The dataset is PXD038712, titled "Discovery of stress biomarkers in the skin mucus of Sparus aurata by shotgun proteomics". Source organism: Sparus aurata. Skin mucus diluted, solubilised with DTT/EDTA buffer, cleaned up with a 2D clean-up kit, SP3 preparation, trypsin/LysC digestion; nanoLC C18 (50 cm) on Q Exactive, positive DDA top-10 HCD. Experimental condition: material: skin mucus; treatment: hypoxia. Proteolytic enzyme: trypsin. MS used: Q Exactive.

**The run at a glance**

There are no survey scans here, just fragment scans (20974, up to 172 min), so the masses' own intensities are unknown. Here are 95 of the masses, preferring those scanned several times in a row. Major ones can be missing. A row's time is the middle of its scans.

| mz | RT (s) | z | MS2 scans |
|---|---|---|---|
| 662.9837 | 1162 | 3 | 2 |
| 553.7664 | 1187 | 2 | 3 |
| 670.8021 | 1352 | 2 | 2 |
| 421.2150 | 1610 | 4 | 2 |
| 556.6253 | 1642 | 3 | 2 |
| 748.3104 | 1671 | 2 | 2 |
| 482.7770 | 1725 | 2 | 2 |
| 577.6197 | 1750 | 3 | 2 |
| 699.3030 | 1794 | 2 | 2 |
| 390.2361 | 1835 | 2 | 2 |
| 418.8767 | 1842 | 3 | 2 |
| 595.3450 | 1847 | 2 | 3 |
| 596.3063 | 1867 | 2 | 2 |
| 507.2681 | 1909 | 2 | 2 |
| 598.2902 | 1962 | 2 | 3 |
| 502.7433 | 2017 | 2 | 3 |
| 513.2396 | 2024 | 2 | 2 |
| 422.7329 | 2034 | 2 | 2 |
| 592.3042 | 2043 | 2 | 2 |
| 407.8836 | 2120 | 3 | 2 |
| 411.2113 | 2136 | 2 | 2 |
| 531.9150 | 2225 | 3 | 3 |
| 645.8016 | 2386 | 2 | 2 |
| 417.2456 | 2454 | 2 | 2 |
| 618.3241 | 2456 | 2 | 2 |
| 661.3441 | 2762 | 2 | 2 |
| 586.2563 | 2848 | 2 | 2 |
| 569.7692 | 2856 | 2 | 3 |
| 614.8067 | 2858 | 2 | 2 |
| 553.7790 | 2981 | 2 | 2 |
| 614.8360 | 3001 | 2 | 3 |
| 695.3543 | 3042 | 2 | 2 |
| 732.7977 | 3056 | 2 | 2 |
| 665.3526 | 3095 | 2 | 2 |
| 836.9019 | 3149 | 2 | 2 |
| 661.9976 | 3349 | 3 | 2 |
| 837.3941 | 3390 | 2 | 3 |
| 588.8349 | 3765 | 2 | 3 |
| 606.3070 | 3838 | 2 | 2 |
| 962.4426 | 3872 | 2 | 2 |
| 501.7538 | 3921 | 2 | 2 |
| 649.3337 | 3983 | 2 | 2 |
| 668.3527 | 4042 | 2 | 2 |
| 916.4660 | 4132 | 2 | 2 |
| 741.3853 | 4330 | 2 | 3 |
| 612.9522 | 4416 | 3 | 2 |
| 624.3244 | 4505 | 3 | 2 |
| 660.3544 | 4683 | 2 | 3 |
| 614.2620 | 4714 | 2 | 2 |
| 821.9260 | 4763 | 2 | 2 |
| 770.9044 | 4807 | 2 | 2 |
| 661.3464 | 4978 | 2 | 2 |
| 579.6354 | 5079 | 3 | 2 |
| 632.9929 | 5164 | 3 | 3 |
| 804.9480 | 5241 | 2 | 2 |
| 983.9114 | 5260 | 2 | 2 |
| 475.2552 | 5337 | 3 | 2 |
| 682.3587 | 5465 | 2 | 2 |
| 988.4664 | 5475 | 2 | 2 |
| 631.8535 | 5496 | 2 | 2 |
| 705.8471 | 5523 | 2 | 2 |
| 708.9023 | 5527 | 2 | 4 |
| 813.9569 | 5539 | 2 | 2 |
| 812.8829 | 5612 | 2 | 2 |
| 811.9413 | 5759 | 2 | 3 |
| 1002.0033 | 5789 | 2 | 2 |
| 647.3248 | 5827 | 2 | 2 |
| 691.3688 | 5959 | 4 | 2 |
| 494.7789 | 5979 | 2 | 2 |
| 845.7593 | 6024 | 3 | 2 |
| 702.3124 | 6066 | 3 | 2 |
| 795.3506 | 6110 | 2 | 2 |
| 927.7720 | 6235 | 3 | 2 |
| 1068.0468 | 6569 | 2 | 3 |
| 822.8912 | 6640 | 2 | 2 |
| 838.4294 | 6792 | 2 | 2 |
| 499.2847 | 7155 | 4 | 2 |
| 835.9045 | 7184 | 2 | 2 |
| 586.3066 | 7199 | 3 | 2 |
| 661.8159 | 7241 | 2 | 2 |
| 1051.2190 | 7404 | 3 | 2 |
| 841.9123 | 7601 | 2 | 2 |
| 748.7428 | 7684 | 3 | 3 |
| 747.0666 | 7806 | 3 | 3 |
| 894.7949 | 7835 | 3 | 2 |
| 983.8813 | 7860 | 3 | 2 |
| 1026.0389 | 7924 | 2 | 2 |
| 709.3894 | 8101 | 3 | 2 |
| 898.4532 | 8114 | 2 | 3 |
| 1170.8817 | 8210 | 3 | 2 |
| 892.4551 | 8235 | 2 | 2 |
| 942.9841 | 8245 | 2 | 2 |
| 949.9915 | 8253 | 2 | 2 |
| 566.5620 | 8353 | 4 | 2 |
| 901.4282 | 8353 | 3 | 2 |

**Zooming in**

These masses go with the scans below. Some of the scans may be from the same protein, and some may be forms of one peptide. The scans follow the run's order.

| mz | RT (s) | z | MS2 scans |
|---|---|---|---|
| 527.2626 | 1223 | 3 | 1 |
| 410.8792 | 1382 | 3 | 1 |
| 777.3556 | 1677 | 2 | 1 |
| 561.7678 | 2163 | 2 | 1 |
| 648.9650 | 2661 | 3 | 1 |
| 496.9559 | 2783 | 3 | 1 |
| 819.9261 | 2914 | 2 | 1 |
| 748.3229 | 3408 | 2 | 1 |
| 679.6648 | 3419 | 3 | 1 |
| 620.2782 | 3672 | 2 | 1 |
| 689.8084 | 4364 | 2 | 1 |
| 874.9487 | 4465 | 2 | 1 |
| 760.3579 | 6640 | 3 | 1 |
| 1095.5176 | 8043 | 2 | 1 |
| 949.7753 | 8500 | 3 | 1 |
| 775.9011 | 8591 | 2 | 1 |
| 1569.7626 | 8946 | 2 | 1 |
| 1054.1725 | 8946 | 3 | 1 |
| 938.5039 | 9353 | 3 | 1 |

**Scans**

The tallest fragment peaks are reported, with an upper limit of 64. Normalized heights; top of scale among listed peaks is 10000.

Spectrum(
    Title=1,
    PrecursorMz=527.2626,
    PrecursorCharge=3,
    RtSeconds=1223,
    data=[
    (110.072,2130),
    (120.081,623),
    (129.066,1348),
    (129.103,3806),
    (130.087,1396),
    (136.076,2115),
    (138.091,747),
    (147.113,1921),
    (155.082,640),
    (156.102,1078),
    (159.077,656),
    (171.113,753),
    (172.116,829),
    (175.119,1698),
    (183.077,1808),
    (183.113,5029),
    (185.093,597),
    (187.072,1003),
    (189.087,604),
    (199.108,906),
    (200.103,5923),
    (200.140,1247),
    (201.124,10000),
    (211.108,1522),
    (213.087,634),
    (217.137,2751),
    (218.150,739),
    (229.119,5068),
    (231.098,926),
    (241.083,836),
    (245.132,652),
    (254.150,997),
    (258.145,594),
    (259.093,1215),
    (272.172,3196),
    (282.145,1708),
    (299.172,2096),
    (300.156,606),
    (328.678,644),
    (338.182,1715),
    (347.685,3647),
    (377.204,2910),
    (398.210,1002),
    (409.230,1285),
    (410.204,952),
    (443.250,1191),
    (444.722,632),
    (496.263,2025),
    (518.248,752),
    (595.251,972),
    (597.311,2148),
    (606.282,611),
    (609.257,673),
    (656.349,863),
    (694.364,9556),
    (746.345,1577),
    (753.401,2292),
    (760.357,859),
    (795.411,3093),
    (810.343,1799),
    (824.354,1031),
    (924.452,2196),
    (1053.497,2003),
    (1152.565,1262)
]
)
Interpretation: EVAQVEETPTSHPR, 0.99
Peak labels: 110.07 is immonium H; 171.11 is internal VA; 175.12 is y1; 189.09 is internal TS; 199.11 is internal TP; 200.10 is internal AQ; 201.12 is a2; 211.11 is b2-18; 213.09 is internal ET-18; 229.12 is b2; 231.10 is internal ET; 241.08 is internal EE-18; 259.09 is internal EE; 272.17 is y2; 282.15 is b3-18; 299.17 is internal VAQ; 300.16 is b3; 347.69 is y6(2+); 398.21 is y7(2+); 409.23 is y3; 410.20 is b4-18; 496.26 is y4; 518.25 is y9-18(2+); 597.31 is y5; 694.36 is y6; 795.41 is y7; 924.45 is y8; 1053.50 is y9; 1152.57 is y10

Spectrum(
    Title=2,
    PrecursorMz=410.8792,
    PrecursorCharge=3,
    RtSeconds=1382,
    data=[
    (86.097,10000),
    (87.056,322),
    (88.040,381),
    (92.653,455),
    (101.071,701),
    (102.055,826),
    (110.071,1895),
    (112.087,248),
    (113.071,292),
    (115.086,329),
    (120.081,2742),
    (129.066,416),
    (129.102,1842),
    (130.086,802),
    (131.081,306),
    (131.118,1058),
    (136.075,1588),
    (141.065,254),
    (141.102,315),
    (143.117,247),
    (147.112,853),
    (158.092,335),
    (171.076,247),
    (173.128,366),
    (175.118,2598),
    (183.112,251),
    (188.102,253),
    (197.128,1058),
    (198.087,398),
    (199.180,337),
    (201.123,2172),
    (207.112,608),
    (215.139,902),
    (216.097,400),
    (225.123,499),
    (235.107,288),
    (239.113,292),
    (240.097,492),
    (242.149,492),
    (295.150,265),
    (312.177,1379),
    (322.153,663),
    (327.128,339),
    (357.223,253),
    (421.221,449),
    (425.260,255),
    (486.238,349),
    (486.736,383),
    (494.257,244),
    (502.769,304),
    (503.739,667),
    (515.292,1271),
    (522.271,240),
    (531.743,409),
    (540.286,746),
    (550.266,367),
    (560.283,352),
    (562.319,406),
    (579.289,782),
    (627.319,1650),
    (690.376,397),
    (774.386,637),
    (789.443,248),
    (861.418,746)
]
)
Interpretation: IQQSFSEVHR, 0.99
Peak labels: 86.10 is immonium L/I; 101.07 is immonium Q; 102.06 is immonium E; 110.07 is immonium H; 112.09 is immonium R-17; 120.08 is immonium F; 158.09 is y1-17; 175.12 is y1; 188.10 is internal QS-28; 198.09 is internal QS-18; 207.11 is internal SF-28; 216.10 is internal QS; 225.12 is b2-17; 235.11 is internal SF; 242.15 is b2; 295.15 is y2-17; 312.18 is y2; 486.24 is y8-18(2+); 486.74 is y8-18(2+) iso1; 522.27 is y4-18; 540.29 is y4; 550.27 is y9-18(2+); 627.32 is y5; 774.39 is y6; 861.42 is y7
Apparently also in the isolation window: DLNTVQHLHR, 3+, precursor 411.56. Ions: 425.26 is y3; 562.32 is y4; 690.38 is y5; 789.44 is y6

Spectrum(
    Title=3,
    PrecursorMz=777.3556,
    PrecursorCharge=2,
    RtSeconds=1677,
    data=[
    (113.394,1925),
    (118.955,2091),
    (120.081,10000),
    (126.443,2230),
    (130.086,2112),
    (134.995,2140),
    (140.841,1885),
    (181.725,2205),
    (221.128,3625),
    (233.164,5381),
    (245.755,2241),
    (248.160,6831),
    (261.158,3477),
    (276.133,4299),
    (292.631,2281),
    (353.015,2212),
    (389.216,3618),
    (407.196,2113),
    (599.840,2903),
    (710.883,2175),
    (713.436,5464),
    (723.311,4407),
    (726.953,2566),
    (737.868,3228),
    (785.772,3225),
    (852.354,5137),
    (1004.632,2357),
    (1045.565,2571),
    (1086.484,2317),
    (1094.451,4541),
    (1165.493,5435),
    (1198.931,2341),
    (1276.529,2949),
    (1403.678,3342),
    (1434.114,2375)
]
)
Interpretation: LFQANQEGSTN(+0.98)DTK, 0.80
Peak labels: 120.08 is immonium F; 130.09 is y1-17; 233.16 is a2; 248.16 is y2; 261.16 is b2; 276.13 is internal FQ; 389.22 is b3; 723.31 is y7; 852.35 is y8; 1094.45 is y10; 1165.49 is y11; 1276.53 is y12-17

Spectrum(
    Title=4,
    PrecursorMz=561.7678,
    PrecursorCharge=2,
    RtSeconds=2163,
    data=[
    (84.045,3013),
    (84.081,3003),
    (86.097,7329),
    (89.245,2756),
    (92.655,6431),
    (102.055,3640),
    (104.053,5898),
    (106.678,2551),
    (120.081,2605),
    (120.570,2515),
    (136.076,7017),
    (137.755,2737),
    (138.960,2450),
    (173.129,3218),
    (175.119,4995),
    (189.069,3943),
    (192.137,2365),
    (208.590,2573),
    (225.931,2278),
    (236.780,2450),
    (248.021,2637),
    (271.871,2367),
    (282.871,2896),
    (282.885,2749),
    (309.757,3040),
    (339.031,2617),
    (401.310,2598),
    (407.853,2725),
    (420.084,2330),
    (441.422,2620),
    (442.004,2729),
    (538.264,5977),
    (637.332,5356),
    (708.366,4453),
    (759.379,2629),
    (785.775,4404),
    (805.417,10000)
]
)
Interpretation: MGEPAVYAER, 0.99
Peak labels: 84.05 is immonium E-18; 102.06 is immonium E; 104.05 is immonium M; 136.08 is immonium Y; 175.12 is y1; 189.07 is b2; 538.26 is y4; 637.33 is y5; 708.37 is y6; 805.42 is y7

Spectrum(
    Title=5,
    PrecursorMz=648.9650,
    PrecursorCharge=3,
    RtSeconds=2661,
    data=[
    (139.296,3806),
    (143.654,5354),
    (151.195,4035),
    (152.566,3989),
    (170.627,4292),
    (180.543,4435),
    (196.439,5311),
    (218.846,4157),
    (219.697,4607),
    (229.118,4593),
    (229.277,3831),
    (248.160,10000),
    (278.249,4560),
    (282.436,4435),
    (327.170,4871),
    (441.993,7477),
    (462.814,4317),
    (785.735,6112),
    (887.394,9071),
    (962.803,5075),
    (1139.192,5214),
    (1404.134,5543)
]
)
Interpretation: LDQPSQFGGQPC(+57.02)NFHGR, 0.60
Peak labels: 229.12 is b2; 887.39 is y7

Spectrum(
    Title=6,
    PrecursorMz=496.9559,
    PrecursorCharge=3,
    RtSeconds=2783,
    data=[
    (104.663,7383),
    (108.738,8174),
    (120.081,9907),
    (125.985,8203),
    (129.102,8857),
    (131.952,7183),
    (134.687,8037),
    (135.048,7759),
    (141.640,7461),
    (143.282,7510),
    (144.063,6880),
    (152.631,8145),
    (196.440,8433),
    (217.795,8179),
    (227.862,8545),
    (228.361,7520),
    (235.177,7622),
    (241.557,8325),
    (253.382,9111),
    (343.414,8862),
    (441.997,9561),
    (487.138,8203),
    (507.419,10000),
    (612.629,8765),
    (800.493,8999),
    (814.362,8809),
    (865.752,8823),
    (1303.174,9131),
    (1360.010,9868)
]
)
Interpretation: unknown

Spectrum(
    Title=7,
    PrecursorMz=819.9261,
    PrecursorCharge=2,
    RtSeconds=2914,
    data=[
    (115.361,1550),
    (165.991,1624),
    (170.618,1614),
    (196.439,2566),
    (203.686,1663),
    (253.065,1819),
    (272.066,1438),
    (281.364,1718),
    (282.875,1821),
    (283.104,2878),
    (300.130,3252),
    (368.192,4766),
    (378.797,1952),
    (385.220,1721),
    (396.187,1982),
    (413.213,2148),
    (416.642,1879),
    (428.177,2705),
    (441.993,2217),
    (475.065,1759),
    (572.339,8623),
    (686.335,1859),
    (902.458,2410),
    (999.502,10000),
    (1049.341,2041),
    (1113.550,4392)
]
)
Interpretation: QGNIINPSQDPQLSK, 0.90
Peak labels: 283.10 is b3-17; 300.13 is b3; 385.22 is a4; 396.19 is b4-17; 413.21 is b4; 428.18 is internal PSQD; 572.34 is y5; 902.46 is y8; 999.50 is y9; 1113.55 is y10

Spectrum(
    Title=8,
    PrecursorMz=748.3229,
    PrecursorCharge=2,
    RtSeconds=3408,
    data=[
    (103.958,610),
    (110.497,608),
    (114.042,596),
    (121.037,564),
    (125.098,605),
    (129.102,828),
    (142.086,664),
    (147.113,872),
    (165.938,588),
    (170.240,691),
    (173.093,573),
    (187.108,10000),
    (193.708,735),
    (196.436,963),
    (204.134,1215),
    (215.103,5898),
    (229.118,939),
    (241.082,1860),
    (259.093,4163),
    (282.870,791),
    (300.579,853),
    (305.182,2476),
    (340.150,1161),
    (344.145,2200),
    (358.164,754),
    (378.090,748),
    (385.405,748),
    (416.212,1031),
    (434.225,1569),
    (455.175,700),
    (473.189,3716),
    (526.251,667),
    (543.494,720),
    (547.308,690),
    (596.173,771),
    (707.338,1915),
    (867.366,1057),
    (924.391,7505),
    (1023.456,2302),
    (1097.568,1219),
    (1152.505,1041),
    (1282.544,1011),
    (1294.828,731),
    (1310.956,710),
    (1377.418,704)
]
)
Interpretation: DVEEVGC(+57.02)C(+57.02)LETGK, 0.99
Peak labels: 129.10 is y1-18; 147.11 is y1; 187.11 is a2; 204.13 is y2; 215.10 is b2; 229.12 is internal VE; 241.08 is internal EE-18; 259.09 is internal EE; 305.18 is y3; 344.15 is b3; 378.09 is internal GC(+57.02)C(+57.02); 416.21 is y4-18; 434.23 is y4; 455.18 is b4-18; 473.19 is b4; 547.31 is y5; 707.34 is y6; 867.37 is y7; 924.39 is y8; 1023.46 is y9; 1152.51 is y10

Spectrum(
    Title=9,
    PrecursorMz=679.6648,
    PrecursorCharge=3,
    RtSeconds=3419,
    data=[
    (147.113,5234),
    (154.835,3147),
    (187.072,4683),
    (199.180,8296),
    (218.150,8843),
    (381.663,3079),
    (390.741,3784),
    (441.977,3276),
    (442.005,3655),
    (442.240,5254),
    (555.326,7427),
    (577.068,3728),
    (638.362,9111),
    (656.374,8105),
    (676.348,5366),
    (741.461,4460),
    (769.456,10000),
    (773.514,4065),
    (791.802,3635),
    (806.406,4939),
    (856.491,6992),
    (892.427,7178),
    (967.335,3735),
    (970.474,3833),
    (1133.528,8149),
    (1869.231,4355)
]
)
Interpretation: RGEVLTISC(+57.02)ESETVEEAK, 0.99
Peak labels: 147.11 is y1; 187.07 is internal GE; 218.15 is y2; 442.24 is b4; 555.33 is b5; 638.36 is b6-18; 656.37 is b6; 676.35 is y6; 741.46 is a7; 769.46 is b7; 856.49 is b8; 892.43 is y8

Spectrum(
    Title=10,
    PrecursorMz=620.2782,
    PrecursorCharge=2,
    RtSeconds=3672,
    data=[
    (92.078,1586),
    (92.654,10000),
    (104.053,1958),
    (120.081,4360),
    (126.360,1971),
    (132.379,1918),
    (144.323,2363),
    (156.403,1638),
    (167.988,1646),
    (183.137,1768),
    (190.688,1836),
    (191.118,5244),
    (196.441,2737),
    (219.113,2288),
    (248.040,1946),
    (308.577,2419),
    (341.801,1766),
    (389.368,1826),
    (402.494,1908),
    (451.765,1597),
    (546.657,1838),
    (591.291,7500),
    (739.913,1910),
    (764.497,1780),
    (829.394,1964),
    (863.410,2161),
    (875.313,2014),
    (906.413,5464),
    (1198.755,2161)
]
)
Interpretation: AFDPSMPSTMR, 0.90
Peak labels: 104.05 is immonium M; 120.08 is immonium F; 191.12 is a2; 219.11 is b2; 591.29 is y5; 906.41 is y8

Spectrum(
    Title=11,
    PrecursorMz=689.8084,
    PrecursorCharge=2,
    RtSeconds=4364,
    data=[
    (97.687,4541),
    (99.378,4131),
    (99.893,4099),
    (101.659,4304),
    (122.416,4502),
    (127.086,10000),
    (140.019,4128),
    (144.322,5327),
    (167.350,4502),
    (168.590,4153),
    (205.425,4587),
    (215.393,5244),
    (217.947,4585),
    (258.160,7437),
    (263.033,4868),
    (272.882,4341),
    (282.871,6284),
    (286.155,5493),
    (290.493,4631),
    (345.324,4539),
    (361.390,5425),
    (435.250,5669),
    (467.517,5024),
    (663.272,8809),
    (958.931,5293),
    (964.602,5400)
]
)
Interpretation: VWEGPFPSDGC(+57.02)K, 0.60
Peak labels: 258.16 is a2; 286.16 is b2; 663.27 is y6

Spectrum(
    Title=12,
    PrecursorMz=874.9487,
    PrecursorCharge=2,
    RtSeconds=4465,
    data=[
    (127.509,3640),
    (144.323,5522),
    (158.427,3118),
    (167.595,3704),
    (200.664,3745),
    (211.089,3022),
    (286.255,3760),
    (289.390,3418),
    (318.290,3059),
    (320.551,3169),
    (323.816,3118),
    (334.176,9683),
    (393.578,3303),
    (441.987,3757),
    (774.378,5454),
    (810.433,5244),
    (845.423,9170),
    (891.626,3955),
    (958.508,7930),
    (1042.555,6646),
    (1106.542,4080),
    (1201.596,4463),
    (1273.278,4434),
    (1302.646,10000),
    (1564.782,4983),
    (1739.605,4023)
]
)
Interpretation: YGLLTNEIAQQQASGR, 0.90
Peak labels: 334.18 is b3; 774.38 is y7; 845.42 is y8; 958.51 is y9; 1201.60 is y11; 1302.65 is y12

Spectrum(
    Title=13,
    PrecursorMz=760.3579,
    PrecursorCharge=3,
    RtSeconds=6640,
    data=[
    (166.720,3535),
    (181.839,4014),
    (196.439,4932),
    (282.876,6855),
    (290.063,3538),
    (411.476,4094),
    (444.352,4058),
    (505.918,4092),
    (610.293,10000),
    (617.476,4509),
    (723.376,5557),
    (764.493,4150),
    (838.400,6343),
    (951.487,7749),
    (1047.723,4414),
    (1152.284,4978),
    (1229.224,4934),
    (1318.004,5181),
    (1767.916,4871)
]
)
Interpretation: STPDGTEHGDFLALDLGGSSFR, 0.60
Peak labels: 610.29 is y6; 723.38 is y7; 838.40 is y8; 951.49 is y9

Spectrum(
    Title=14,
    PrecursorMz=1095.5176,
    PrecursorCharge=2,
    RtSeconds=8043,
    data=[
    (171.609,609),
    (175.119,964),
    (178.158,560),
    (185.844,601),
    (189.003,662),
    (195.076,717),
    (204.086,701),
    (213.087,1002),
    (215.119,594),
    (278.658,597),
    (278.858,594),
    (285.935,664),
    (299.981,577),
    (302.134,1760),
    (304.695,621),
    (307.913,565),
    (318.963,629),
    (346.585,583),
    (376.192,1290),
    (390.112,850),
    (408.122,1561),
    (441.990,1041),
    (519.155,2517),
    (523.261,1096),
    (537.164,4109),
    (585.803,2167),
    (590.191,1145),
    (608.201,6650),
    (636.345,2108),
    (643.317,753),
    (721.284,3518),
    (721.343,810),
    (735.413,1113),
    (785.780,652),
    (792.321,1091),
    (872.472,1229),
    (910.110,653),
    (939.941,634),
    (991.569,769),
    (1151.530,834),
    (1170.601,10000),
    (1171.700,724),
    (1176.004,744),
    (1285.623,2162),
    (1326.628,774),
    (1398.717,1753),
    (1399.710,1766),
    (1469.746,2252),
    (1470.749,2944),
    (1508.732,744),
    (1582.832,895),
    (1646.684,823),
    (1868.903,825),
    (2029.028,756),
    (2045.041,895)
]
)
Interpretation: C(+39.99)YTEALALDPSNHVLFSNR, 0.70
Peak labels: 175.12 is y1; 213.09 is internal DP; 302.13 is internal TEA; 376.19 is y3; 390.11 is b3-18; 408.12 is b3; 519.16 is b4-18; 523.26 is y4; 537.16 is b4; 585.80 is y10(2+); 590.19 is b5-18; 608.20 is b5; 636.35 is y5; 643.32 is y11(2+); 721.28 is b6; 735.41 is y6; 792.32 is b7; 872.47 is y7; 1170.60 is y10; 1285.62 is y11; 1398.72 is y12; 1399.71 is y12 iso1; 1469.75 is y13; 1470.75 is y13 iso1; 1582.83 is y14

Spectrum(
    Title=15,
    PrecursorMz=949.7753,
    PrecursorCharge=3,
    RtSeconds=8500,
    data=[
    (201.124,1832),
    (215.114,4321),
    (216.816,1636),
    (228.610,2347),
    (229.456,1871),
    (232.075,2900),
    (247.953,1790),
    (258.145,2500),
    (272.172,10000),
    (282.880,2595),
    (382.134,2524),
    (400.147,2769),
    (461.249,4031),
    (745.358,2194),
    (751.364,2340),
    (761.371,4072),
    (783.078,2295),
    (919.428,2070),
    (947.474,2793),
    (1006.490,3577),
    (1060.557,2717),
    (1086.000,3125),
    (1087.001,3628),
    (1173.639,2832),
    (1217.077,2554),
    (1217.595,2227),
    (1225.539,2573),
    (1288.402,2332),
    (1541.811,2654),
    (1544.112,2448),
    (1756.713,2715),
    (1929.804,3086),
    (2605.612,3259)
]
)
Interpretation: SNGGTFLC(+57.02)AVDDANDHILSVWNWQK, 0.90
Peak labels: 258.15 is y2-17; 400.15 is b5-17; 461.25 is y3; 761.37 is y5; 947.47 is y7; 1060.56 is y8; 1086.00 is y18(2+); 1173.64 is y9

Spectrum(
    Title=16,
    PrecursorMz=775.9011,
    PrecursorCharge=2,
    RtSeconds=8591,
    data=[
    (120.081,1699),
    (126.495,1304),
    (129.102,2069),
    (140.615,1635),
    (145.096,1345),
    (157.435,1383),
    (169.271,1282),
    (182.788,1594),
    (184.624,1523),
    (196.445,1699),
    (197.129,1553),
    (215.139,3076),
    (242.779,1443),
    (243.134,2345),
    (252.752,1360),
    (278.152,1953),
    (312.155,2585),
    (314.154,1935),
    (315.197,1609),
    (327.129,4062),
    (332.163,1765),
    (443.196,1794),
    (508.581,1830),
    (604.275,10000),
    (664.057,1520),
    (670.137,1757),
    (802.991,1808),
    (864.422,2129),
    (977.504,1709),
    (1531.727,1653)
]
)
Interpretation: ELSMLIFLPNDMK, 0.90
Peak labels: 120.08 is immonium F; 129.10 is y1-18; 215.14 is a2; 243.13 is b2; 278.15 is y2; 312.16 is b3-18; 314.15 is internal LSM-18; 327.13 is internal PND; 332.16 is internal LSM; 443.20 is b4-18; 604.28 is y5; 864.42 is y7; 977.50 is y8

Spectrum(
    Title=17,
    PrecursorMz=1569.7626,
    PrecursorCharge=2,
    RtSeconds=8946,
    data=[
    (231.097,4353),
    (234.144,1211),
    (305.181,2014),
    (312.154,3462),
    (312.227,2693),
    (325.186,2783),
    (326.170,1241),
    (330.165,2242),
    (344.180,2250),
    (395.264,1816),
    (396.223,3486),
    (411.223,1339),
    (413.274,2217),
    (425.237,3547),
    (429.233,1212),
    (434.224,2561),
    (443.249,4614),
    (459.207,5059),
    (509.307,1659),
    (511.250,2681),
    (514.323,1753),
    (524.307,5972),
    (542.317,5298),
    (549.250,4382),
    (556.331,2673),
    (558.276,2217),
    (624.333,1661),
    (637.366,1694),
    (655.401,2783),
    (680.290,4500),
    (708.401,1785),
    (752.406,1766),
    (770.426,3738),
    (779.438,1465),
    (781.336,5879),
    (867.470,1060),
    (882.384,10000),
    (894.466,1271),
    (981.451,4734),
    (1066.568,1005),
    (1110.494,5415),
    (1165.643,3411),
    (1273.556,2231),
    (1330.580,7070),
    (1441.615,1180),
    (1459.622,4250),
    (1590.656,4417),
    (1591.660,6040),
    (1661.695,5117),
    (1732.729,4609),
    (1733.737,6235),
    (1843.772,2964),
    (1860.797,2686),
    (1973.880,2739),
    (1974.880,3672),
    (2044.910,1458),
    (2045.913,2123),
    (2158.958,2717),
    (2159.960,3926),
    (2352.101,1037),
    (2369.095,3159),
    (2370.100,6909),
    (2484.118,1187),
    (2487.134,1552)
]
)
Interpretation: VIVTEIDPINALQAAMEGYEVTTMDEASK, 0.99
Peak labels: 231.10 is internal TE; 234.14 is y2; 305.18 is y3; 312.15 is internal VTE-18; 312.23 is b3; 325.19 is internal PIN; 326.17 is internal IDP; 330.17 is internal VTE; 344.18 is internal TEI; 395.26 is b4-18; 396.22 is internal PINA; 413.27 is b4; 434.22 is y4; 443.25 is internal IVTE; 459.21 is internal TEID; 509.31 is internal PINAL; 514.32 is a5; 524.31 is b5-18; 542.32 is b5; 549.25 is y5; 637.37 is internal PINALQ; 655.40 is b6; 680.29 is y6; 770.43 is b7; 781.34 is y7; 882.38 is y8; 981.45 is y9; 1110.49 is y10; 1165.64 is b11; 1273.56 is y11; 1330.58 is y12; 1441.62 is y13-18; 1459.62 is y13; 1590.66 is y14; 1591.66 is y14 iso1; 1661.70 is y15; 1732.73 is y16; 1733.74 is y16 iso1; 1843.77 is y17-17; 1860.80 is y17; 1973.88 is y18; 1974.88 is y18 iso1; 2044.91 is y19; 2045.91 is y19 iso1; 2158.96 is y20; 2159.96 is y20 iso1; 2369.10 is y22; 2370.10 is y22 iso1; 2484.12 is y23

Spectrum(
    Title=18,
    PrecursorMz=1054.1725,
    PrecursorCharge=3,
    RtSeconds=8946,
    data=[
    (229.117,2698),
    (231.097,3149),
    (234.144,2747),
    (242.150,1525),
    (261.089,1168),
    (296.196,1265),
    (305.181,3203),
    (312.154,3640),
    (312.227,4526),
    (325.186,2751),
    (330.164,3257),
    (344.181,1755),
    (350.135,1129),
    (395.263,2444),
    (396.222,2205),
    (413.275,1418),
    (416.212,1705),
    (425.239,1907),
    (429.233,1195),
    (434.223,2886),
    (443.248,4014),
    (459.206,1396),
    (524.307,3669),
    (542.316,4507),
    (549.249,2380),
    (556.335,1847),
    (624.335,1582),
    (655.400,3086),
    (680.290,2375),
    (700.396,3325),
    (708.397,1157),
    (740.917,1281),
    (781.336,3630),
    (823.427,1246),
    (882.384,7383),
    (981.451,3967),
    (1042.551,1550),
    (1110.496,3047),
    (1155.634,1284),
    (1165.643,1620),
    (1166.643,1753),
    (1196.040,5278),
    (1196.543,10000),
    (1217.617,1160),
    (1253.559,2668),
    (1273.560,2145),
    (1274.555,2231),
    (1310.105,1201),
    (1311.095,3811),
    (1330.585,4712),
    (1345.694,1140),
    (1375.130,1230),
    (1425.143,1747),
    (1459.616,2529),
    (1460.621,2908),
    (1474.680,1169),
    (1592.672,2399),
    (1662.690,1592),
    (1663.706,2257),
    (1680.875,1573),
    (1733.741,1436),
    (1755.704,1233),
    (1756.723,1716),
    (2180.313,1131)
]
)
Compared with scan 17, the neutral mass is about 21.99 Da heavier. The peaks in common include scan 17's y5, y6, y7, y8, y9, y10, y11 and y12.
Interpretation: VIVTEIDPINALQAAMEGYEVTTMDEASK and a sodium ion in place of a proton (+21.982 Da), position not fixed by the fragments, 0.90
Peak labels: 229.12 is internal ID; 231.10 is internal TE; 234.14 is y2; 242.15 is internal LQ; 305.18 is y3; 312.15 is internal VTE-18; 312.23 is b3; 325.19 is internal PIN; 330.16 is internal VTE; 344.18 is internal TEI; 350.14 is internal GYE; 395.26 is b4-18; 396.22 is internal PINA; 413.28 is b4; 416.21 is y4-18; 434.22 is y4; 443.25 is internal IVTE; 459.21 is internal TEID; 524.31 is b5-18; 542.32 is b5; 549.25 is y5; 655.40 is b6; 680.29 is y6; 781.34 is y7; 882.38 is y8; 981.45 is y9; 1110.50 is y10; 1165.64 is b11; 1166.64 is b11 iso1; 1196.04 is y22(2+); 1196.54 is y22(2+) iso1; 1253.56 is y23(2+); 1273.56 is y11; 1274.56 is y11 iso1; 1310.11 is y24(2+); 1330.59 is y12; 1425.14 is y26(2+); 1474.68 is y27(2+)

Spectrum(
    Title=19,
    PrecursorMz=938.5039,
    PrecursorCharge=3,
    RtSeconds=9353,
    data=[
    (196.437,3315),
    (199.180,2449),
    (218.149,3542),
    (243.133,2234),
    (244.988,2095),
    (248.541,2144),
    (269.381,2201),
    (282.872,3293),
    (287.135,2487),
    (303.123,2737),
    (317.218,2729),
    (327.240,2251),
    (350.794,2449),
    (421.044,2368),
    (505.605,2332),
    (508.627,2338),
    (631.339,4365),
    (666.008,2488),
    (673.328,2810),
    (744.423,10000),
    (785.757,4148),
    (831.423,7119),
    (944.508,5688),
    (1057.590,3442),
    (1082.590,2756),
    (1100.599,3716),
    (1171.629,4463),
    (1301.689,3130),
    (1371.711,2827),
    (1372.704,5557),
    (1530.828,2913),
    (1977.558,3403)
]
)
Interpretation: LLEEQFALLQGTVAEAENIIQDAVAK, 0.90
Peak labels: 199.18 is a2; 218.15 is y2; 243.13 is internal LE; 287.14 is internal QGT; 317.22 is y3; 631.34 is y6; 744.42 is y7; 831.42 is b7; 944.51 is b8; 1057.59 is b9; 1082.59 is y10-18; 1100.60 is y10; 1171.63 is y11; 1371.71 is y13

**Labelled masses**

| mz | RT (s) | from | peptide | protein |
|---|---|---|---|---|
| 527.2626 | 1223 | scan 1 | EVAQVEETPTSHPR | PRRC2C |
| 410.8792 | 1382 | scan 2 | IQQSFSEVHR | Protein FAM111A-like (A0A671UJ99) |
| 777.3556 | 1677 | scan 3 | LFQANQEGSTN(+0.98)DTK (uncertain) | Uncharacterized protein (A0A671UBK6), if the peptide is right |
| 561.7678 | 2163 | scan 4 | MGEPAVYAER | TES |
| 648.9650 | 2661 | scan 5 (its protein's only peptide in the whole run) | LDQPSQFGGQPC(+57.02)NFHGR (uncertain) | C8B, if the peptide is right (rests on one peptide) |
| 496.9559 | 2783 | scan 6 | no label | - |
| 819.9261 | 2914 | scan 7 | QGNIINPSQDPQLSK | BCKDHA |
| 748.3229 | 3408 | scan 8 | DVEEVGC(+57.02)C(+57.02)LETGK | GMDS |
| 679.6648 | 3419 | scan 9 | RGEVLTISC(+57.02)ESETVEEAK | Protein FAM111A-like (A0A671UJ99) |
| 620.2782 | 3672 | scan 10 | AFDPSMPSTMR | FAHD2A |
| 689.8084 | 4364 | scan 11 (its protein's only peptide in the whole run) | VWEGPFPSDGC(+57.02)K (uncertain) | B30.2/SPRY domain-containing protein (A0A671Y6K9), if the peptide is right (rests on one peptide) |
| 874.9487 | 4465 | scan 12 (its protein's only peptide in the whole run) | YGLLTNEIAQQQASGR | DHX58 (rests on one peptide) |
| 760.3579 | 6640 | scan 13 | STPDGTEHGDFLALDLGGSSFR (uncertain) | hk2, if the peptide is right |
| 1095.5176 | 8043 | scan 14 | C(+39.99)YTEALALDPSNHVLFSNR (uncertain) | STIP1, if the peptide is right |
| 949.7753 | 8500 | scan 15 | SNGGTFLC(+57.02)AVDDANDHILSVWNWQK | EML2 |
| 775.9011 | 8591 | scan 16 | ELSMLIFLPNDMK | Serpin B6 (A0A671Z396) |
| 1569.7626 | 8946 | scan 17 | VIVTEIDPINALQAAMEGYEVTTMDEASK | AHCY |
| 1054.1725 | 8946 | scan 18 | VIVTEIDPINALQAAMEGYEVTTMDEASK plus a sodium ion in place of a proton (+21.982 Da), site not determined | AHCY |
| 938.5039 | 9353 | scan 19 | LLEEQFALLQGTVAEAENIIQDAVAK | HIP1R |

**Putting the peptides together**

- Scans 2 and 9: 2 peptides of Protein FAM111A-like (LOC115589220, A0A671UJ99). These scans cover residues 85-102 and 296-305 of its 580 residues.